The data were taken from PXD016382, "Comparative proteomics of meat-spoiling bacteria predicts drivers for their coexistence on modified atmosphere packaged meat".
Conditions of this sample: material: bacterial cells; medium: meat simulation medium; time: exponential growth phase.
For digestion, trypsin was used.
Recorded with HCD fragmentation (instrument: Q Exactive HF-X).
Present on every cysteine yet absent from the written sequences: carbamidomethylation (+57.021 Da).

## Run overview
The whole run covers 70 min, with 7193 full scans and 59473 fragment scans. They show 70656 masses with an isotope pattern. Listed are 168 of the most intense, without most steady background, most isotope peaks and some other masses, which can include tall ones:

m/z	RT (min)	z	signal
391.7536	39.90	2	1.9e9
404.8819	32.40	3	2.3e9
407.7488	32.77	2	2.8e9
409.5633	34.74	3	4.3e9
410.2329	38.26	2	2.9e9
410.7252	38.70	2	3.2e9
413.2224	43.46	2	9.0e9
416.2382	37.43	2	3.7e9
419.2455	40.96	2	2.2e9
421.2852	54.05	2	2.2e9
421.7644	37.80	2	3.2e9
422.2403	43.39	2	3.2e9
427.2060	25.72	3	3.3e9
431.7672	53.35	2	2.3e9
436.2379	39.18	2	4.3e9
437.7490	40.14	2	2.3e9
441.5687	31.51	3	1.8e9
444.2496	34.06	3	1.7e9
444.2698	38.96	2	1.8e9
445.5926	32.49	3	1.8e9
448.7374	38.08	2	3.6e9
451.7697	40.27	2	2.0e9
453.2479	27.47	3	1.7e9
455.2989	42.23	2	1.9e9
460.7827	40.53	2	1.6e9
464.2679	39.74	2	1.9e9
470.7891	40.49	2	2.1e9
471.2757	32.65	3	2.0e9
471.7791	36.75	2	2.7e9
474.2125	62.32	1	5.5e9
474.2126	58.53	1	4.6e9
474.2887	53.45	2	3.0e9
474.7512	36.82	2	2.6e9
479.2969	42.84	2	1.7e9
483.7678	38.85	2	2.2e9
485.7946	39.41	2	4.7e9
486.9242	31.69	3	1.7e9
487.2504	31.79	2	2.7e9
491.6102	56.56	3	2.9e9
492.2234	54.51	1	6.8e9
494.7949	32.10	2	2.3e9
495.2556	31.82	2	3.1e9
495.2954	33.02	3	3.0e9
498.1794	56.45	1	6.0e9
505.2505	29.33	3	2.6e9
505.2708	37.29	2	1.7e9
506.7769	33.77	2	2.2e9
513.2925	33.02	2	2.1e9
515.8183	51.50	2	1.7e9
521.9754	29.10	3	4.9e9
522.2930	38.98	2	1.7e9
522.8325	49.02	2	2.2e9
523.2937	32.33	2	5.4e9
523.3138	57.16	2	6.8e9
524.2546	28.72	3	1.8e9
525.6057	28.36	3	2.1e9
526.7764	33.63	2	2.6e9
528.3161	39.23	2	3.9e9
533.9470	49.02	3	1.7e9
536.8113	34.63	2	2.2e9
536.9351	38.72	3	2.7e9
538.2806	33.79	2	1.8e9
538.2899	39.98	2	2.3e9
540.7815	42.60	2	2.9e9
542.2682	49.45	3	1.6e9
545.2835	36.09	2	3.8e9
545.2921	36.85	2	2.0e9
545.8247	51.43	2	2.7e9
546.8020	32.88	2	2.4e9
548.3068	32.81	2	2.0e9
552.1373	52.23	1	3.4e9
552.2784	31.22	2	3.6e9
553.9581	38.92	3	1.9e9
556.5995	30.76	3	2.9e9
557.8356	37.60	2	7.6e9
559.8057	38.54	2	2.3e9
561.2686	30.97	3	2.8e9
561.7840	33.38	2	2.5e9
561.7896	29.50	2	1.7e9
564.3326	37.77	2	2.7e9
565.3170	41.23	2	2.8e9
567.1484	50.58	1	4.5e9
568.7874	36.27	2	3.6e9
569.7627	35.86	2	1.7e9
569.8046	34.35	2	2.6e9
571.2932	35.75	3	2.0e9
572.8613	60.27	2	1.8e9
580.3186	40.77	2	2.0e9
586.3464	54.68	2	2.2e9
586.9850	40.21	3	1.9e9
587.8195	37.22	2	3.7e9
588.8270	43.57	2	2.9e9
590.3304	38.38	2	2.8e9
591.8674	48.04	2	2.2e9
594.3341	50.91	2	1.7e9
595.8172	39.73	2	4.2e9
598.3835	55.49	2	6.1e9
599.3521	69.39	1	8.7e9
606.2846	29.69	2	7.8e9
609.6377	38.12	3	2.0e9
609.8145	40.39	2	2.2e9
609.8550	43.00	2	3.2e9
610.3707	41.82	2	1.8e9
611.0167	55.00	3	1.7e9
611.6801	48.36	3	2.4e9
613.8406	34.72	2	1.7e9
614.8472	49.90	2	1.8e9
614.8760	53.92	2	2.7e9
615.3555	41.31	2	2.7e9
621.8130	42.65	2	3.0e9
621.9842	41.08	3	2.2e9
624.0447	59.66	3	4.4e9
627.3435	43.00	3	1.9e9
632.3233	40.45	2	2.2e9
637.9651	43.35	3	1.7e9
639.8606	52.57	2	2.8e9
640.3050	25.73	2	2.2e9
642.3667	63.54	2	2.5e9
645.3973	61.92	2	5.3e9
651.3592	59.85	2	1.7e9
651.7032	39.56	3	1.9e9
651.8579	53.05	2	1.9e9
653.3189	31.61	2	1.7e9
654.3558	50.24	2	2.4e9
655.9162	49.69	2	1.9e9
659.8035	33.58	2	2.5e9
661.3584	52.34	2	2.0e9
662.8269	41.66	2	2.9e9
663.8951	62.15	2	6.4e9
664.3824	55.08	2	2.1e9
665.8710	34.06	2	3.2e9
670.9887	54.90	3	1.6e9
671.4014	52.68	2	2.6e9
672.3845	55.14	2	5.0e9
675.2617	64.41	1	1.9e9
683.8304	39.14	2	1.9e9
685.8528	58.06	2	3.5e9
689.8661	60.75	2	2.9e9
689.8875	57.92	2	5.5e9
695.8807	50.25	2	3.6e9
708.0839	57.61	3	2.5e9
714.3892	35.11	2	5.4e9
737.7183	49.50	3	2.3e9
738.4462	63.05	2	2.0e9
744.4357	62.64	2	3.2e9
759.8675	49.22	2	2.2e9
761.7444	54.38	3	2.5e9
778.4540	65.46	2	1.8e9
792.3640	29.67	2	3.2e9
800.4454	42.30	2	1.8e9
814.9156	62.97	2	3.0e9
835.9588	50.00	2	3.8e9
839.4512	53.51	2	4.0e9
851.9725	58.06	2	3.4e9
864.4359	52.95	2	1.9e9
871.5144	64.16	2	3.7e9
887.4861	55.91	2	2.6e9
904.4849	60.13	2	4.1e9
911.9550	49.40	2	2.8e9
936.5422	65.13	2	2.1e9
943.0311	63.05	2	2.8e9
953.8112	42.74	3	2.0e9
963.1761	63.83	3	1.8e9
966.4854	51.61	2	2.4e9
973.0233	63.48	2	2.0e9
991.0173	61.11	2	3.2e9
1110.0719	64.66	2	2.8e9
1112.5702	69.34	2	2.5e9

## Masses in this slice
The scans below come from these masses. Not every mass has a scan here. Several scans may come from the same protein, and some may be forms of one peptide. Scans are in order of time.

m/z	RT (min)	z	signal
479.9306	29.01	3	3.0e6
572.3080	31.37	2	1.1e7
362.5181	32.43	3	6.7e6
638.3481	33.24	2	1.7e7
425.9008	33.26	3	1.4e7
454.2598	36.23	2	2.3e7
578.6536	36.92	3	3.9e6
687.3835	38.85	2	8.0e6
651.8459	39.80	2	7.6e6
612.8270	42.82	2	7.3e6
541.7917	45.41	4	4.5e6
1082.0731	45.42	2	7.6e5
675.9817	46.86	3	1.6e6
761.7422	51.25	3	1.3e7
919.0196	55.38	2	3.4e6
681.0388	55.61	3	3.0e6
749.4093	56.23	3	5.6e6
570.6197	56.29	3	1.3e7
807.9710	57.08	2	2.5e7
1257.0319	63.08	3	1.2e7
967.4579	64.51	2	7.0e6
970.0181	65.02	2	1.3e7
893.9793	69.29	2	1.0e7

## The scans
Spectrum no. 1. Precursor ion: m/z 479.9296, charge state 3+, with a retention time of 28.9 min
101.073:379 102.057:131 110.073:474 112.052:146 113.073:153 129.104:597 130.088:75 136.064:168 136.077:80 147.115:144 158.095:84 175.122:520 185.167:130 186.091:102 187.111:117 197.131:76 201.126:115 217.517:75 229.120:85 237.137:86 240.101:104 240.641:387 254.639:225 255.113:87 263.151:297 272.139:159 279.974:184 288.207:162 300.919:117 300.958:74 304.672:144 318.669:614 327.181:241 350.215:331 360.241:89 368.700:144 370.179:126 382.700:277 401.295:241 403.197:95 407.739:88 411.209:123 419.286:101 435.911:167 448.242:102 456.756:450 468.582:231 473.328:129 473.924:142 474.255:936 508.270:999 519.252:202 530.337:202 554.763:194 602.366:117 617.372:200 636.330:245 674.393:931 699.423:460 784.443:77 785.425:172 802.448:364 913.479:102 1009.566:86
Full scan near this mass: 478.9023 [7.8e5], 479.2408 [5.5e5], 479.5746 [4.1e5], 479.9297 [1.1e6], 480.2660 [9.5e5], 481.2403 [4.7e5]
Sequence: DRVHQQGSELIR [0.99]
Protein: Rqc2 homolog RqcH (rqcH, A0A2R8A0A1)
Labelled peaks:
ion	m/z
y1	175.122
y2	288.207
y3	401.295
y4	530.337
y5	617.372
y6	674.393
y7	802.448
b2	272.139
b4	508.270
b4^2	254.639
b5	636.330
b5^2	318.669
b6^2	382.700
b7^2	411.209
b9^2	519.252
y1-17	158.095
y7-18	784.443
y7-17	785.425
y8-17	913.479
y8-18^2	456.756
b2-17	255.113
precursor-18^3	473.924
precursor-17^3	474.255
QG internal	186.091
VH internal	237.137
Q immonium	101.073
E immonium	102.057
H immonium	110.073

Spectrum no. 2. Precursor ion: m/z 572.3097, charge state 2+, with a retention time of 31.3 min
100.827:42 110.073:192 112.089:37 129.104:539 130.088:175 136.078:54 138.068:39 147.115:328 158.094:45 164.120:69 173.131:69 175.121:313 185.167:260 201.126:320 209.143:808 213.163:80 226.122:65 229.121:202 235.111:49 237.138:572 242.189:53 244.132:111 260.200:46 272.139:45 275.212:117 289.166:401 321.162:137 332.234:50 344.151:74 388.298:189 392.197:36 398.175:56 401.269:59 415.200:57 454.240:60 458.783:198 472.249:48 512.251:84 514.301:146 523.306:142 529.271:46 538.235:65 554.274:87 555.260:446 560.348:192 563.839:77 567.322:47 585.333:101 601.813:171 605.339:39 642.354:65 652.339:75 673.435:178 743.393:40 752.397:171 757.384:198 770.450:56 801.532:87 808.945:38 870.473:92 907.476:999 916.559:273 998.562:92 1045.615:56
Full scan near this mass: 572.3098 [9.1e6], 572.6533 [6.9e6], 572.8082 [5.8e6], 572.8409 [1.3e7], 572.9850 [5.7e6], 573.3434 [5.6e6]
Sequence: HVPASLNSYR [0.90]
Protein: Rqc2 homolog RqcH (rqcH, A0A2R8A0A1)
Labelled peaks:
ion	m/z
y1	175.121
y5	652.339
y8	907.476
y8^2	454.240
b2	237.138
b6	605.339
y1-17	158.094
y2-17	321.162
a2	209.143
H immonium	110.073
R-17 immonium	112.089
Y immonium	136.078

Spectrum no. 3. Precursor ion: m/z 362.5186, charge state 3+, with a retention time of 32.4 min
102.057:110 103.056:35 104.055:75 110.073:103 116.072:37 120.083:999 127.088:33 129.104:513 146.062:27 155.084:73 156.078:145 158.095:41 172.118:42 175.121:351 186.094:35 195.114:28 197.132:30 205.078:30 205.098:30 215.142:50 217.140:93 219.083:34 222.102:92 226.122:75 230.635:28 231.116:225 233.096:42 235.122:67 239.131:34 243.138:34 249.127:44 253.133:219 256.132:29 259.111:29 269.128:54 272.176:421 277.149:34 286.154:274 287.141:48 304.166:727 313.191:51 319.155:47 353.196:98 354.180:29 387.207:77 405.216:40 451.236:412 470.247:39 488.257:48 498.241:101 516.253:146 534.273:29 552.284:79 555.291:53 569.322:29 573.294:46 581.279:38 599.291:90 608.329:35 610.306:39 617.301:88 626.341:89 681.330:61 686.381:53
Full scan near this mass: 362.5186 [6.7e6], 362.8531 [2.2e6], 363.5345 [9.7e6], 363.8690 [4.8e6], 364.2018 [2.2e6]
Sequence: EFKETFER [0.99]
Protein: Diaminopimelate decarboxylase (lysA, A0A7Z8CXN0)
Labelled peaks:
ion	m/z
y1	175.121
y2	304.166
y3	451.236
y3^2	226.122
y4	552.284
y5	681.330
b3	405.216
y1-17	158.095
y2-18	286.154
y2-17	287.141
y4-18	534.273
b2-18	259.111
b3-18	387.207
b4-18	516.253
b5-18	617.301
a1	102.057
a2	249.127
F immonium	120.083

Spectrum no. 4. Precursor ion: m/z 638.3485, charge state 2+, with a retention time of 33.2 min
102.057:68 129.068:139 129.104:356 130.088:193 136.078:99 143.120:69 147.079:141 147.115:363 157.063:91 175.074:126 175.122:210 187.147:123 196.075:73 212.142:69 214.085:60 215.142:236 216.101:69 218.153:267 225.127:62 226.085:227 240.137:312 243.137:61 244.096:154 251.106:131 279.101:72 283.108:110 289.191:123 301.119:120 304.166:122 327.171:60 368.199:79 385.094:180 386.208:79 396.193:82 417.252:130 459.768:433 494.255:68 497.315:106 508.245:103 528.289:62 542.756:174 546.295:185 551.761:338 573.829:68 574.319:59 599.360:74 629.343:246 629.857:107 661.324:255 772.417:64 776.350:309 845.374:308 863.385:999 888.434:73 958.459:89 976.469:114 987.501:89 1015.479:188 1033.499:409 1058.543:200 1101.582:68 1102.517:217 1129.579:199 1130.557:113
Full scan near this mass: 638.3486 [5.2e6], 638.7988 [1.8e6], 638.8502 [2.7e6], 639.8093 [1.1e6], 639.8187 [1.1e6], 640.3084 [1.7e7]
Sequence: ELDYRPNVAAK [0.99]
Protein: LacI family transcriptional regulator (CKN69_02035, A0A5F0N5K4)
Labelled peaks:
ion	m/z
y1	147.115
y2	218.153
y3	289.191
y6	599.360
y8^2	459.768
y10^2	573.829
b2	243.137
b7	888.434
b8	987.501
b8^2	494.255
b9	1058.543
b10	1129.579
y1-18	129.104
y1-17	130.088
b2-18	225.127
a1	102.057
a2	215.142
a10	1101.582
precursor-18^2	629.343
Y immonium	136.078

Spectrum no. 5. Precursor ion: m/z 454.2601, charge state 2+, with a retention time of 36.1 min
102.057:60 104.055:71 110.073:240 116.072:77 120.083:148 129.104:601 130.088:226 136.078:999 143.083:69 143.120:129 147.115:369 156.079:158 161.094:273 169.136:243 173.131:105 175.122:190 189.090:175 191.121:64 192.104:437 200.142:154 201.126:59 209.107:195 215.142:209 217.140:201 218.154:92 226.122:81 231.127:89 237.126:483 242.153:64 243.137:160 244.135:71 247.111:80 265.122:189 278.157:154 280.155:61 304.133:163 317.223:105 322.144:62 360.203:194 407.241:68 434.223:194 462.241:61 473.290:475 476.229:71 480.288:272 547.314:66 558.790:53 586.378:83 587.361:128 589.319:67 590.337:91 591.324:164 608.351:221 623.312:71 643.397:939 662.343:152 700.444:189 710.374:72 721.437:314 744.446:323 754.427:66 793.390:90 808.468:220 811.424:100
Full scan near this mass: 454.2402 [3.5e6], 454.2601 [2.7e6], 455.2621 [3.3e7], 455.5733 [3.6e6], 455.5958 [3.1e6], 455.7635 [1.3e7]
Sequence: YTGILANR [0.99]
Protein: Diaminopimelate decarboxylase (lysA, A0A7Z8CXN0)
Labelled peaks:
ion	m/z
y1	175.122
y3	360.203
y4	473.290
y5	586.378
y6	643.397
y7	744.446
b2	265.122
b3	322.144
b2-18	247.111
b3-18	304.133
a2	237.126
Y immonium	136.078

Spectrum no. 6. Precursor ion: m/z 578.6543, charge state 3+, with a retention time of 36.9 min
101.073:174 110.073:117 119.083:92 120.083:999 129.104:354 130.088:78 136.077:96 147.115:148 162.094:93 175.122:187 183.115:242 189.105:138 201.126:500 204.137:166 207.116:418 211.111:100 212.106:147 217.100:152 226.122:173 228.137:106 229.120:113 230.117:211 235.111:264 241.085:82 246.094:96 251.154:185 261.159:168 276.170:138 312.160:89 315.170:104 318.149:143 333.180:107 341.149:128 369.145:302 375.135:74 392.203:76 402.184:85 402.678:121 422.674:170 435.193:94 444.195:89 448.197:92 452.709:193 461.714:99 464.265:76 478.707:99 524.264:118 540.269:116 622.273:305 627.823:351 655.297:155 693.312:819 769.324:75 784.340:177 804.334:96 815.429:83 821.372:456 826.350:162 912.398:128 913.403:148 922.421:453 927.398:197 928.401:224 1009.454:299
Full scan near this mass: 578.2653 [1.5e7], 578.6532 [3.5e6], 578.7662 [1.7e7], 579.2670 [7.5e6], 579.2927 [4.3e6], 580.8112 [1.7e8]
Sequence: none found

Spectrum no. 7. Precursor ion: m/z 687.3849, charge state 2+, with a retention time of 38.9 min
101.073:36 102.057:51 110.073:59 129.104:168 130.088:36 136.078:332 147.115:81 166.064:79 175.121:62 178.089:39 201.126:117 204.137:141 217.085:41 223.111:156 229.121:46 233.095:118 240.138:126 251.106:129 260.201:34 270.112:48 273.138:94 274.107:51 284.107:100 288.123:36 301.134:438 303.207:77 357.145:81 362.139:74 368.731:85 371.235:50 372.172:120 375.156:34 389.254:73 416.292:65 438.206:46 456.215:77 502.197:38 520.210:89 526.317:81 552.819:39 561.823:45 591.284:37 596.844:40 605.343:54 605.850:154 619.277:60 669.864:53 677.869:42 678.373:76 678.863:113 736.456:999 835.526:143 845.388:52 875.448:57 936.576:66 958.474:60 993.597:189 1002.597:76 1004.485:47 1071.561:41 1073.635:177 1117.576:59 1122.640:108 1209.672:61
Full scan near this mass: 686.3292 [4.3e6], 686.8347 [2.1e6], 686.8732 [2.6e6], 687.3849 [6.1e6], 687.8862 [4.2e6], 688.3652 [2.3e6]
Sequence: YHATDGTVILVGK [0.99]
Protein: Rqc2 homolog RqcH (rqcH, A0A2R8A0A1)
Labelled peaks:
ion	m/z
y1	147.115
y2	204.137
y3	303.207
y4	416.292
y10	1002.597
y11	1073.635
y12^2	605.850
b2	301.134
b3	372.172
b8	845.388
b9	958.474
b10	1071.561
y1-18	129.104
y1-17	130.088
y12-18^2	596.844
a2	273.138
precursor-18^2	678.373
ATD-18 internal	270.112
TDG internal	274.107
ATD internal	288.123
GTVI internal	371.235
TDGT internal	375.156
H immonium	110.073
Y immonium	136.078

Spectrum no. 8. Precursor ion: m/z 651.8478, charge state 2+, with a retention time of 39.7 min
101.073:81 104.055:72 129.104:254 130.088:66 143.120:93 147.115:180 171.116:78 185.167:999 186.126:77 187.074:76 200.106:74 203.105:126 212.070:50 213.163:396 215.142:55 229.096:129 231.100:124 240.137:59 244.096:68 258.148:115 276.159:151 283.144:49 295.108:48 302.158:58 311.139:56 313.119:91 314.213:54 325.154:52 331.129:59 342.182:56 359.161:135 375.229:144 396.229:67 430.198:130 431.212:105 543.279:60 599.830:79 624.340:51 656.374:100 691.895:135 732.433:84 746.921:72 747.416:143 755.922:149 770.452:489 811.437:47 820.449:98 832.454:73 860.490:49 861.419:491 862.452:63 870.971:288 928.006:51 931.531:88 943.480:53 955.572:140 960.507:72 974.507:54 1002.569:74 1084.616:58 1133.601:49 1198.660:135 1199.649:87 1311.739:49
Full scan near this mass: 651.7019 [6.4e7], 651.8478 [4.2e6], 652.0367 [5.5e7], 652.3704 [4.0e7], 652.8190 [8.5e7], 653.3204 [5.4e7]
Sequence: NNLQNDELTLK at M+1 [0.85]
Protein: Rqc2 homolog RqcH (rqcH, A0A2R8A0A1)
Labelled peaks:
ion	m/z
y1	147.115
y7	832.454
y8	960.507
b2	229.096
b3	342.182
y1-18	129.104
y1-17	130.088
y8-17	943.480
b2-17	212.070
b3-17	325.154
Q immonium	101.073

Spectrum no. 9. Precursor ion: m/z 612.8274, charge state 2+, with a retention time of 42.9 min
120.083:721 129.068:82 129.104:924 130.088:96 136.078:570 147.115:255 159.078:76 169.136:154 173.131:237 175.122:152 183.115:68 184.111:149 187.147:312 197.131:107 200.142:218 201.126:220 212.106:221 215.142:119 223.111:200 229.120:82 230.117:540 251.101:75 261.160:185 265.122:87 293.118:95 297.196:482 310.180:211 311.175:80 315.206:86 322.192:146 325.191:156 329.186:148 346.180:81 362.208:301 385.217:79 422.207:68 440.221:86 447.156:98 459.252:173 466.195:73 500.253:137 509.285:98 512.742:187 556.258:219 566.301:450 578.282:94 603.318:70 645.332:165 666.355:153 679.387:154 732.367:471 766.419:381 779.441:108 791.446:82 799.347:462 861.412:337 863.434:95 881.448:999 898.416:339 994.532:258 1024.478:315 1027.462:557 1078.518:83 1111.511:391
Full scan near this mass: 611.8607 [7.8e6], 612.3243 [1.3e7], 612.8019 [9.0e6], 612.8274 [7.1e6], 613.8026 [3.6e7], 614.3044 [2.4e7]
Sequence: no reliable match

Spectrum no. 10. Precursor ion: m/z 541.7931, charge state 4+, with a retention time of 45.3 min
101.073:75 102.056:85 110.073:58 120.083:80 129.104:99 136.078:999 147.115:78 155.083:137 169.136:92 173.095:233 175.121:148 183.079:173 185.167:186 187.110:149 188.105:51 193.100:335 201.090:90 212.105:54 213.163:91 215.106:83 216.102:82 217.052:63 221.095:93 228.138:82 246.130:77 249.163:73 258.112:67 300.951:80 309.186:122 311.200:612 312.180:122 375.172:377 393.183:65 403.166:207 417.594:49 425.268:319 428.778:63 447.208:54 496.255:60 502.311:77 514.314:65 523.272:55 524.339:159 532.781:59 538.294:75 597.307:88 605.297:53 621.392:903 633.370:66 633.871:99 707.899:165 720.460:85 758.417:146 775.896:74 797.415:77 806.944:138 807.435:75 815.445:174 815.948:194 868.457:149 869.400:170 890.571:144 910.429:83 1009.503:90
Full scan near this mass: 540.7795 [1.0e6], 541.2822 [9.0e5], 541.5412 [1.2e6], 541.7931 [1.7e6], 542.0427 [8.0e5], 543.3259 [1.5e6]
Sequence: EAGYINTMQQHGLVPVIHR at M+1 [0.99]
Protein: LacI family transcriptional regulator (CKN69_02035, A0A5F0N5K4)
Labelled peaks:
ion	m/z
y1	175.121
y2	312.180
y3	425.268
y4	524.339
y5	621.392
y5^2	311.200
y6	720.460
y8	890.571
y9^2	514.314
y12^2	707.899
y13^2	758.417
y14^2	815.445
b2	201.090
b3	258.112
y11-17^2	633.871
b2-18	183.079
b4-18	403.166
a1	102.056
a2	173.095
LV-28 internal	185.167
NT-28 internal	188.105
GY-28 internal	193.100
LV internal	213.163
NT internal	216.102
GY internal	221.095
IN internal	228.138
Q immonium	101.073
H immonium	110.073
Y immonium	136.078
y14^2+i	815.948

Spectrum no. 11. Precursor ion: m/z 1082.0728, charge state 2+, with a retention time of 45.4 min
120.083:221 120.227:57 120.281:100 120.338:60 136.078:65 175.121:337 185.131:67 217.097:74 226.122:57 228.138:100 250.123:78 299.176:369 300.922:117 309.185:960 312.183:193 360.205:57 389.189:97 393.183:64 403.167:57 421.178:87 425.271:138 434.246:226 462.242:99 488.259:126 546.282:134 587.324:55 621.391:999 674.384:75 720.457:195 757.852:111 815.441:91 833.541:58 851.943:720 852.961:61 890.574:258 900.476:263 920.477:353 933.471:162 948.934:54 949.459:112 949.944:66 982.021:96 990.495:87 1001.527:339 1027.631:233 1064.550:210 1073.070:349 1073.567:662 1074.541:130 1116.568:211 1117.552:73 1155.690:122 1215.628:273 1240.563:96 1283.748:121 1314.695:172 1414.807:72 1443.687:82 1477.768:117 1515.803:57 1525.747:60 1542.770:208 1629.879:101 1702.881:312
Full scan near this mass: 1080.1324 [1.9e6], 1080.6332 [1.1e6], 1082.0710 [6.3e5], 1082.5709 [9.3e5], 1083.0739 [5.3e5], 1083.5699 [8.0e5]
Sequence: EAGYINTMQQHGLVPVIHR [0.99]
Protein: LacI family transcriptional regulator (CKN69_02035, A0A5F0N5K4)
Labelled peaks:
ion	m/z
y1	175.121
y2	312.183
y3	425.271
y5	621.391
y6	720.457
y7	833.541
y8	890.574
y9	1027.631
y10	1155.690
y11	1283.748
y12	1414.807
y14	1629.879
y14^2	815.441
y17^2	982.021
b4	421.178
b13	1443.687
b14	1542.770
b4-18	403.167
b14-17	1525.747
a4	393.183
precursor-18^2	1073.070
precursor-17^2	1073.567
Y immonium	136.078

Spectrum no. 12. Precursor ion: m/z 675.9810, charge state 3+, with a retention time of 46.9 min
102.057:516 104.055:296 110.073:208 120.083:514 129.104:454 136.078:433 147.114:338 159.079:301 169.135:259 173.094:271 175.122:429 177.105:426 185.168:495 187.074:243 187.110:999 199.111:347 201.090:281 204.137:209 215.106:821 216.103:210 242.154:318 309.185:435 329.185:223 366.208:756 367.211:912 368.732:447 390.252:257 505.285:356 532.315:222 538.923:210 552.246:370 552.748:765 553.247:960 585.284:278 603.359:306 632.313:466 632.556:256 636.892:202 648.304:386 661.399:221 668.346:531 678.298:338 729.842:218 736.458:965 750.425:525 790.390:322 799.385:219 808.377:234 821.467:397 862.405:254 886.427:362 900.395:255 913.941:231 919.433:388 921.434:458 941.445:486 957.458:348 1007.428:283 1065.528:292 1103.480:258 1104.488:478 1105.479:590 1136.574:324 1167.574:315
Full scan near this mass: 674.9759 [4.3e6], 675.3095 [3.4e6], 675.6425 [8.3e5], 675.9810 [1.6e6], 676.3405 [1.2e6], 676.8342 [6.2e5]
Sequence: not identified

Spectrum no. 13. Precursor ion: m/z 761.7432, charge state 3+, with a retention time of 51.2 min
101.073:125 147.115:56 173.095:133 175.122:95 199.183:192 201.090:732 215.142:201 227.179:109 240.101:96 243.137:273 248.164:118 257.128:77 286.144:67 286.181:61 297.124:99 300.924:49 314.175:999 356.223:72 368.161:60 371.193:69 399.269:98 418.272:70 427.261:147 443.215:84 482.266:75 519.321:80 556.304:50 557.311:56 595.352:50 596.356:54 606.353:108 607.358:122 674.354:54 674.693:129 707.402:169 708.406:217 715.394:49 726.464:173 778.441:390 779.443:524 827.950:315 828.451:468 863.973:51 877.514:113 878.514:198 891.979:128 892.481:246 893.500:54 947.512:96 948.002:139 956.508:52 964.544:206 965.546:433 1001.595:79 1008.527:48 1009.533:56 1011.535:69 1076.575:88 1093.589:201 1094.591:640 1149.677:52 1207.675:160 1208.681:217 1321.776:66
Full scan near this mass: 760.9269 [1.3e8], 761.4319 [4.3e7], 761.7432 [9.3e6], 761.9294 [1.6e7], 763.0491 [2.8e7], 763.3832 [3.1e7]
Sequence: IEQQGAPQGSHFFQPELVIR at M+2 [0.85]
Protein: LacI family transcriptional regulator (CKN69_02035, A0A5F0N5K4)
Labelled peaks:
ion	m/z
y1	175.122
y6	726.464
y8	1001.595
y12^2	715.394
y14^2	827.950
y16^2	891.979
b2	243.137
b3	371.193
y18-17^2	1011.535
a2	215.142
Q immonium	101.073
y14^2+i	828.451
y16^2+i	892.481

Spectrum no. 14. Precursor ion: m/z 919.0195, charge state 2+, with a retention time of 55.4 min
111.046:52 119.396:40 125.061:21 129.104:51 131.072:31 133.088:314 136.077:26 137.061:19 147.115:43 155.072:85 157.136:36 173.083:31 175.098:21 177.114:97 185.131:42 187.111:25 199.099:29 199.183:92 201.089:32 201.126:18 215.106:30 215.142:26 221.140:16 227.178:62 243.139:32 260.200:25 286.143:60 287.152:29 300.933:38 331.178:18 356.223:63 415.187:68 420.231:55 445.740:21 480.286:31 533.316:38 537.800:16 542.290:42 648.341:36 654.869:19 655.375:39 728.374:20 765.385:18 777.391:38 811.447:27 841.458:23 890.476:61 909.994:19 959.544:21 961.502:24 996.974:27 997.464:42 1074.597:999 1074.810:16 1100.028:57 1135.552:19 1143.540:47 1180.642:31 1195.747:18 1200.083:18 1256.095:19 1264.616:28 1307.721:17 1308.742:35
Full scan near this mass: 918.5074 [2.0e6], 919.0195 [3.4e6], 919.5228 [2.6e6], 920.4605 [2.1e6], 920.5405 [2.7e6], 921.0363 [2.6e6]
Sequence: DVAEIKEELTQ(deam)VGYLK at M+1 [0.45] or DVAEIKEELTQVGYLK at M+2 [0.20]
The 1 Da shift has two readings: isotope or deamidation.
Protein: Rqc2 homolog RqcH (rqcH, A0A2R8A0A1), if the peptide is right
Labelled peaks, assuming the first:
ion	m/z
y1	147.115
y2	260.200
y4	480.286
y11^2	654.869
y14^2	811.447
b2	215.106
b3	286.143
b4	415.187
y1-18	129.104
a2	187.111
precursor-17^2	909.994
Y immonium	136.077
y11^2+i	655.375

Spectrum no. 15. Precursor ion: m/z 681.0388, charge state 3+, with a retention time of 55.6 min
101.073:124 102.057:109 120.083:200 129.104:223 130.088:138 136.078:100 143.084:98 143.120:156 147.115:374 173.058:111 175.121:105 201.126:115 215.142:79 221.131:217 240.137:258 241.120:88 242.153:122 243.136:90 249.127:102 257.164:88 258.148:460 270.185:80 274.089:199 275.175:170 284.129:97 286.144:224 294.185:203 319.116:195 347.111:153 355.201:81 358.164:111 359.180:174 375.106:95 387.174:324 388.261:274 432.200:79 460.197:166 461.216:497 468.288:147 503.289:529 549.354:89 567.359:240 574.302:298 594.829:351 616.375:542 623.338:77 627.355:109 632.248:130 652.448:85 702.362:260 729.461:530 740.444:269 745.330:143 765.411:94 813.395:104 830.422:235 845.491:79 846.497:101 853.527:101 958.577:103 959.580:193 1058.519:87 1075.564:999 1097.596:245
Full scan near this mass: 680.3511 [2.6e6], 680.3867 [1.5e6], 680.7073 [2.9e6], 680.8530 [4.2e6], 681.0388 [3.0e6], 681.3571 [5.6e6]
Sequence: KQLEGAILEDIQQIGNDR at M+1 [0.99]
Protein: Rqc2 homolog RqcH (rqcH, A0A2R8A0A1)
Labelled peaks:
ion	m/z
y1	175.121
y4	461.216
y5	574.302
y6	702.362
y7	830.422
b2	257.164
b6	627.355
b7	740.444
b8	853.527
b10	1097.596
y7-17	813.395
b2-17	240.137
b2-18^2	120.083
GAI internal	242.153
LED internal	358.164
Q immonium	101.073
E immonium	102.057

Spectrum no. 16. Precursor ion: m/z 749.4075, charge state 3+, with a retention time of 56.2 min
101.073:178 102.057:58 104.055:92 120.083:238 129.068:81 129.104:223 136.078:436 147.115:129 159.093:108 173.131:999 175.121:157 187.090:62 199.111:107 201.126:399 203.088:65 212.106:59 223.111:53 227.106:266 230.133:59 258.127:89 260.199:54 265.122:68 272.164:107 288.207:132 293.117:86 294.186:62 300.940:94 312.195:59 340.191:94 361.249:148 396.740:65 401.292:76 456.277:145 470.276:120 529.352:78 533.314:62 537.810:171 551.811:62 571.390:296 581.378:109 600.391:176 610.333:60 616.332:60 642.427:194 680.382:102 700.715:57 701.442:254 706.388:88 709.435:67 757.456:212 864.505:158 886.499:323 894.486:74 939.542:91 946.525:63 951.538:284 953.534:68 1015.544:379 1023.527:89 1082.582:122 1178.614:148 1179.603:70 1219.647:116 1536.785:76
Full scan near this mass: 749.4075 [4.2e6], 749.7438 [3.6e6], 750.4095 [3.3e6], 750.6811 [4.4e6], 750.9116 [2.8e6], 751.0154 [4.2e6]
Sequence: GAPEIKLPNFYEEDAPITIK at M+1 [0.90] or GAPEIKLPN(deam)FYEEDAPITIK [0.05]
The 1 Da shift has two readings: isotope or deamidation.
Protein: Rqc2 homolog RqcH (rqcH, A0A2R8A0A1)
Labelled peaks, assuming the first:
ion	m/z
y1	147.115
y2	260.199
y3	361.249
y5	571.390
y6	642.427
y7	757.456
y8	886.499
y9	1015.544
y10	1178.614
y13	1536.785
y18^3	706.388
b2	129.068
b7	709.435
y1-18	129.104
a2	101.073
PIT-18 internal	294.186
PIT internal	312.195
PEI internal	340.191
PEIKL internal	581.378
E immonium	102.057
F immonium	120.083
Y immonium	136.078

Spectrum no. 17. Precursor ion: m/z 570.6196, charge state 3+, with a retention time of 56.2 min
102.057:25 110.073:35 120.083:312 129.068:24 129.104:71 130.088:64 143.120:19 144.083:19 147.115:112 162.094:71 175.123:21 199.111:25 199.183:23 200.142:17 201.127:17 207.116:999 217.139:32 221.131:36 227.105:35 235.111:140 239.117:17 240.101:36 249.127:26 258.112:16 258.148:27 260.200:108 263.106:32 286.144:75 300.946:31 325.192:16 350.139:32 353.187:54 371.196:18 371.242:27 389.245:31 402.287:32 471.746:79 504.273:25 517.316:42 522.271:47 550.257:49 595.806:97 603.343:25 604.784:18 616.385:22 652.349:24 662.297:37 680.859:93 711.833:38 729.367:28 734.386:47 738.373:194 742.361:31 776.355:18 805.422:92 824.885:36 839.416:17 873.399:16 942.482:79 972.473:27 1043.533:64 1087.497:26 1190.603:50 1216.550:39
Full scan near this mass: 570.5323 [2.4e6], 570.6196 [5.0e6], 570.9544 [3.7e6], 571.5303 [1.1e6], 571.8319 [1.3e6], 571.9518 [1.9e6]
Sequence: SFDGIFTHAMVDELK [0.99]
Protein: Rqc2 homolog RqcH (rqcH, A0A2R8A0A1)
Labelled peaks:
ion	m/z
y1	147.115
y2	260.200
y3	389.245
y4	504.273
y5	603.343
y6	734.386
y7	805.422
y8	942.482
y8^2	471.746
y9	1043.533
y9^2	522.271
y10	1190.603
y10^2	595.806
y11^2	652.349
y12^2	680.859
y13^2	738.373
b2	235.111
b3	350.139
y1-18	129.104
y1-17	130.088
y13-18^2	729.367
a2	207.116
FT-28 internal	221.131
TH internal	239.117
FT internal	249.127
FD internal	263.106
DGI internal	286.144
E immonium	102.057
H immonium	110.073
F immonium	120.083

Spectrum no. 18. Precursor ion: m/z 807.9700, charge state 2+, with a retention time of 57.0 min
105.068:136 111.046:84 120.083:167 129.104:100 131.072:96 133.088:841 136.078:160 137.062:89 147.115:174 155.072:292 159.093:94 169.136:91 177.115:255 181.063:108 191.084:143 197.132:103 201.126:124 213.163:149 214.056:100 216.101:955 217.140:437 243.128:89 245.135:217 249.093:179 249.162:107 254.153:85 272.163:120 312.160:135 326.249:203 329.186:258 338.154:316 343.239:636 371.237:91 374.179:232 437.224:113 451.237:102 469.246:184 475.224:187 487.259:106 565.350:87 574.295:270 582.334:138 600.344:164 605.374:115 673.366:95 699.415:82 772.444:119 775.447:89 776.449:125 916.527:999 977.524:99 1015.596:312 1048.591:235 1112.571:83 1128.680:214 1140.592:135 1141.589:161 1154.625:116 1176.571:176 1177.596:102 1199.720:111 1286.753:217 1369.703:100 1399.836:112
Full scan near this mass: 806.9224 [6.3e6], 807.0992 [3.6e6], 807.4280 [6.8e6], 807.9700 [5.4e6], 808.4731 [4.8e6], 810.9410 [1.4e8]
Sequence: SQLSALVPVDYVPVK [0.99]
Protein: Rqc2 homolog RqcH (rqcH, A0A2R8A0A1)
Labelled peaks:
ion	m/z
y1	147.115
y3	343.239
y5	605.374
y8	916.527
y9	1015.596
y10	1128.680
y11	1199.720
y12	1286.753
y13	1399.836
b2	216.101
b3	329.186
b5	487.259
b6	600.344
b7	699.415
y1-18	129.104
b3-17	312.160
b5-18	469.246
b6-18	582.334
VP-28 internal	169.136
VP internal	197.132
LS internal	201.126
LV internal	213.163
LSA-18 internal	254.153
LSA internal	272.163
PVDY internal	475.224
PVDYV internal	574.295
Y immonium	136.078

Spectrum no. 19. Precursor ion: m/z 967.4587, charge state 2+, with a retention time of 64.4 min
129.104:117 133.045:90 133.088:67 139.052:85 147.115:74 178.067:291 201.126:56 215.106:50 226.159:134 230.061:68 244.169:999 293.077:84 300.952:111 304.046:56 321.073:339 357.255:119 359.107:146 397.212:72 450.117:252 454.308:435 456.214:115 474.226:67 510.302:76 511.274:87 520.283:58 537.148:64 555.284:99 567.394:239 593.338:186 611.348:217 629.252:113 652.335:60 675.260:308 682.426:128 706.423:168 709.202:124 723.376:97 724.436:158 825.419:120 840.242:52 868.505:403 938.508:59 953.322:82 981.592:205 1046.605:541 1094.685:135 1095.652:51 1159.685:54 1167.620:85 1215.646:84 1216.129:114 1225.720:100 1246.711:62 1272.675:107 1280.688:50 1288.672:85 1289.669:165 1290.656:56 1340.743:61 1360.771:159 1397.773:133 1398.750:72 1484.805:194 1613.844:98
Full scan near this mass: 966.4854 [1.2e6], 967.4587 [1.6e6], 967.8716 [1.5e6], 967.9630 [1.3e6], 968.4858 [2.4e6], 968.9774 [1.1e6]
Sequence: CCESGDMLIWDLPLPK [0.99]
Protein: Diaminopimelate decarboxylase (lysA, A0A7Z8CXN0)
Labelled peaks:
ion	m/z
y1	147.115
y2	244.169
y3	357.255
y4	454.308
y5	567.394
y6	682.426
y7	868.505
y8	981.592
y9	1094.685
y10	1225.720
y11	1340.743
y12	1397.773
y13	1484.805
y14	1613.844
b2	321.073
b3	450.117
b4	537.148
b6	709.202
b7	840.242
b8	953.322
y1-18	129.104
y2-18	226.159
a1	133.045
a2	293.077
Likely co-fragmented peptide: DVTGTVNSIPLIASSIMSK (2+), giving b2 215.106, b5 474.226, y7 723.376, y10 1046.605, y11 1159.685, y13 1360.771

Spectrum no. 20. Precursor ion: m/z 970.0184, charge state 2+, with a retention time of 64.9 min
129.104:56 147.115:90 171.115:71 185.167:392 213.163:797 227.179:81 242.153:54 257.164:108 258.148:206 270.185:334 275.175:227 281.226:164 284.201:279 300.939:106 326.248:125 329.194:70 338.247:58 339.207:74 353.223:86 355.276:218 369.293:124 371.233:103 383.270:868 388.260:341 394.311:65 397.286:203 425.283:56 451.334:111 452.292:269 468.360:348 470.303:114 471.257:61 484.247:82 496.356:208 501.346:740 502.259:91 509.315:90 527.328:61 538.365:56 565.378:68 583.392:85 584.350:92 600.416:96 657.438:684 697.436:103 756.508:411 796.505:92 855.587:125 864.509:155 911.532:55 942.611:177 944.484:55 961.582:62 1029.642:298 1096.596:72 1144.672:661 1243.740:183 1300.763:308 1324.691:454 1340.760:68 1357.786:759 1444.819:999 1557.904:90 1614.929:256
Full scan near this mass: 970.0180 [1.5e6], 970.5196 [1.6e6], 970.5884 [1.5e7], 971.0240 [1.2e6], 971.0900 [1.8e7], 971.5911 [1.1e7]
Sequence: TTELGIPMPEIWLEPGR [0.60]
Protein: Diaminopimelate decarboxylase (lysA, A0A7Z8CXN0), if the peptide is right
Labelled peaks:
ion	m/z
y3	329.194
y9	1096.596
y11	1324.691
b5	502.259
b5-18	484.247

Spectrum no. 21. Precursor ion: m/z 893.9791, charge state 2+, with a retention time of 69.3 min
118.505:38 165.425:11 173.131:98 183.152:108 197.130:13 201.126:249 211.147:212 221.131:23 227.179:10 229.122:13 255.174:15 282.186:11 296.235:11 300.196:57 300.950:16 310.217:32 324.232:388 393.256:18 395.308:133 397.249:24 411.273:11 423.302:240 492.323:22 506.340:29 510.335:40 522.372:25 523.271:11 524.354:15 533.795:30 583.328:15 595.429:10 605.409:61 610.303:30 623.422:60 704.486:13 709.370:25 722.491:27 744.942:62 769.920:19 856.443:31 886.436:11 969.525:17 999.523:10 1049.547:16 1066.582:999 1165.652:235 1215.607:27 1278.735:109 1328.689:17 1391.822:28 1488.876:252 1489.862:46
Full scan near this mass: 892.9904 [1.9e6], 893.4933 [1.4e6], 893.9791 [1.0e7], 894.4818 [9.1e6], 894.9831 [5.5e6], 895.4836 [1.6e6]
Sequence: TFPLLSELLDAYYGGK [0.90]
Protein: Rqc2 homolog RqcH (rqcH, A0A2R8A0A1)
Labelled peaks:
ion	m/z
y8	886.436
y9	999.523
y11	1215.607
y12	1328.689
y14^2	769.920
a2	221.131
Likely co-fragmented peptide: SIVPLLVPLFVSSFNR (2+), giving b2 201.126, b3 300.196, b4 397.249, b5 510.335, y4 523.271, y5 610.303, b6 623.422, y6 709.370, b7 722.491, y7 856.443, y8 969.525, y9 1066.582, y10 1165.652, y11 1278.735, y12 1391.822, y13 1488.876

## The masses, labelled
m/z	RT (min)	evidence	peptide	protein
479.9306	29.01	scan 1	DRVHQQGSELIR	rqcH
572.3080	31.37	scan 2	HVPASLNSYR	rqcH
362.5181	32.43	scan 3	EFKETFER	lysA
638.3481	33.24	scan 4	ELDYRPNVAAK	LacI family transcriptional regulator (A0A5F0N5K4)
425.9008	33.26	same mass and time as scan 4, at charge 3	ELDYRPNVAAK	LacI family transcriptional regulator (A0A5F0N5K4)
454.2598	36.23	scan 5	YTGILANR	lysA
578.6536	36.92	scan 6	unassigned	-
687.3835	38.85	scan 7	YHATDGTVILVGK	rqcH
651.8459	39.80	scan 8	NNLQNDELTLK at M+1	rqcH
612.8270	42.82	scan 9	unassigned	-
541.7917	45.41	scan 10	EAGYINTMQQHGLVPVIHR at M+1	LacI family transcriptional regulator (A0A5F0N5K4)
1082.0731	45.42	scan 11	EAGYINTMQQHGLVPVIHR	LacI family transcriptional regulator (A0A5F0N5K4)
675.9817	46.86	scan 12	unassigned	-
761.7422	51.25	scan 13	IEQQGAPQGSHFFQPELVIR at M+2	LacI family transcriptional regulator (A0A5F0N5K4)
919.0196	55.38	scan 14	DVAEIKEELTQ(deam)VGYLK at M+1 (only a guess)	rqcH, if the peptide is right
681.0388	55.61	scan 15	KQLEGAILEDIQQIGNDR at M+1	rqcH
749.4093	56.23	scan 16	GAPEIKLPNFYEEDAPITIK at M+1	rqcH
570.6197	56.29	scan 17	SFDGIFTHAMVDELK	rqcH
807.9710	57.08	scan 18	SQLSALVPVDYVPVK	rqcH
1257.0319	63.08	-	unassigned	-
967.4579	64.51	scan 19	CCESGDMLIWDLPLPK	lysA
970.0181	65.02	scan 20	TTELGIPMPEIWLEPGR (uncertain)	lysA, if the peptide is right
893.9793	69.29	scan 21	TFPLLSELLDAYYGGK	rqcH

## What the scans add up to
- Scans 1, 2, 7, 8, 15, 16, 17, 18 and 21: 9 peptides of Rqc2 homolog RqcH (rqcH, A0A2R8A0A1). These scans cover residues 2-16, 81-98, 145-154, 266-281, 285-296, 342-361, 451-474 and 518-532 of its 568 residues. Scan 14 may belong here too.
- Scans 3, 5 and 19: 3 peptides of Diaminopimelate decarboxylase (lysA, A0A7Z8CXN0). These scans cover residues 50-57, 341-348 and 363-378 of its 439 residues. Scan 20 may belong here too.
- Scans 4, 10, 11 and 13: 3 peptides of LacI family transcriptional regulator (CKN69_02035, A0A5F0N5K4). These scans cover residues 42-52, 183-201 and 292-311 of its 321 residues.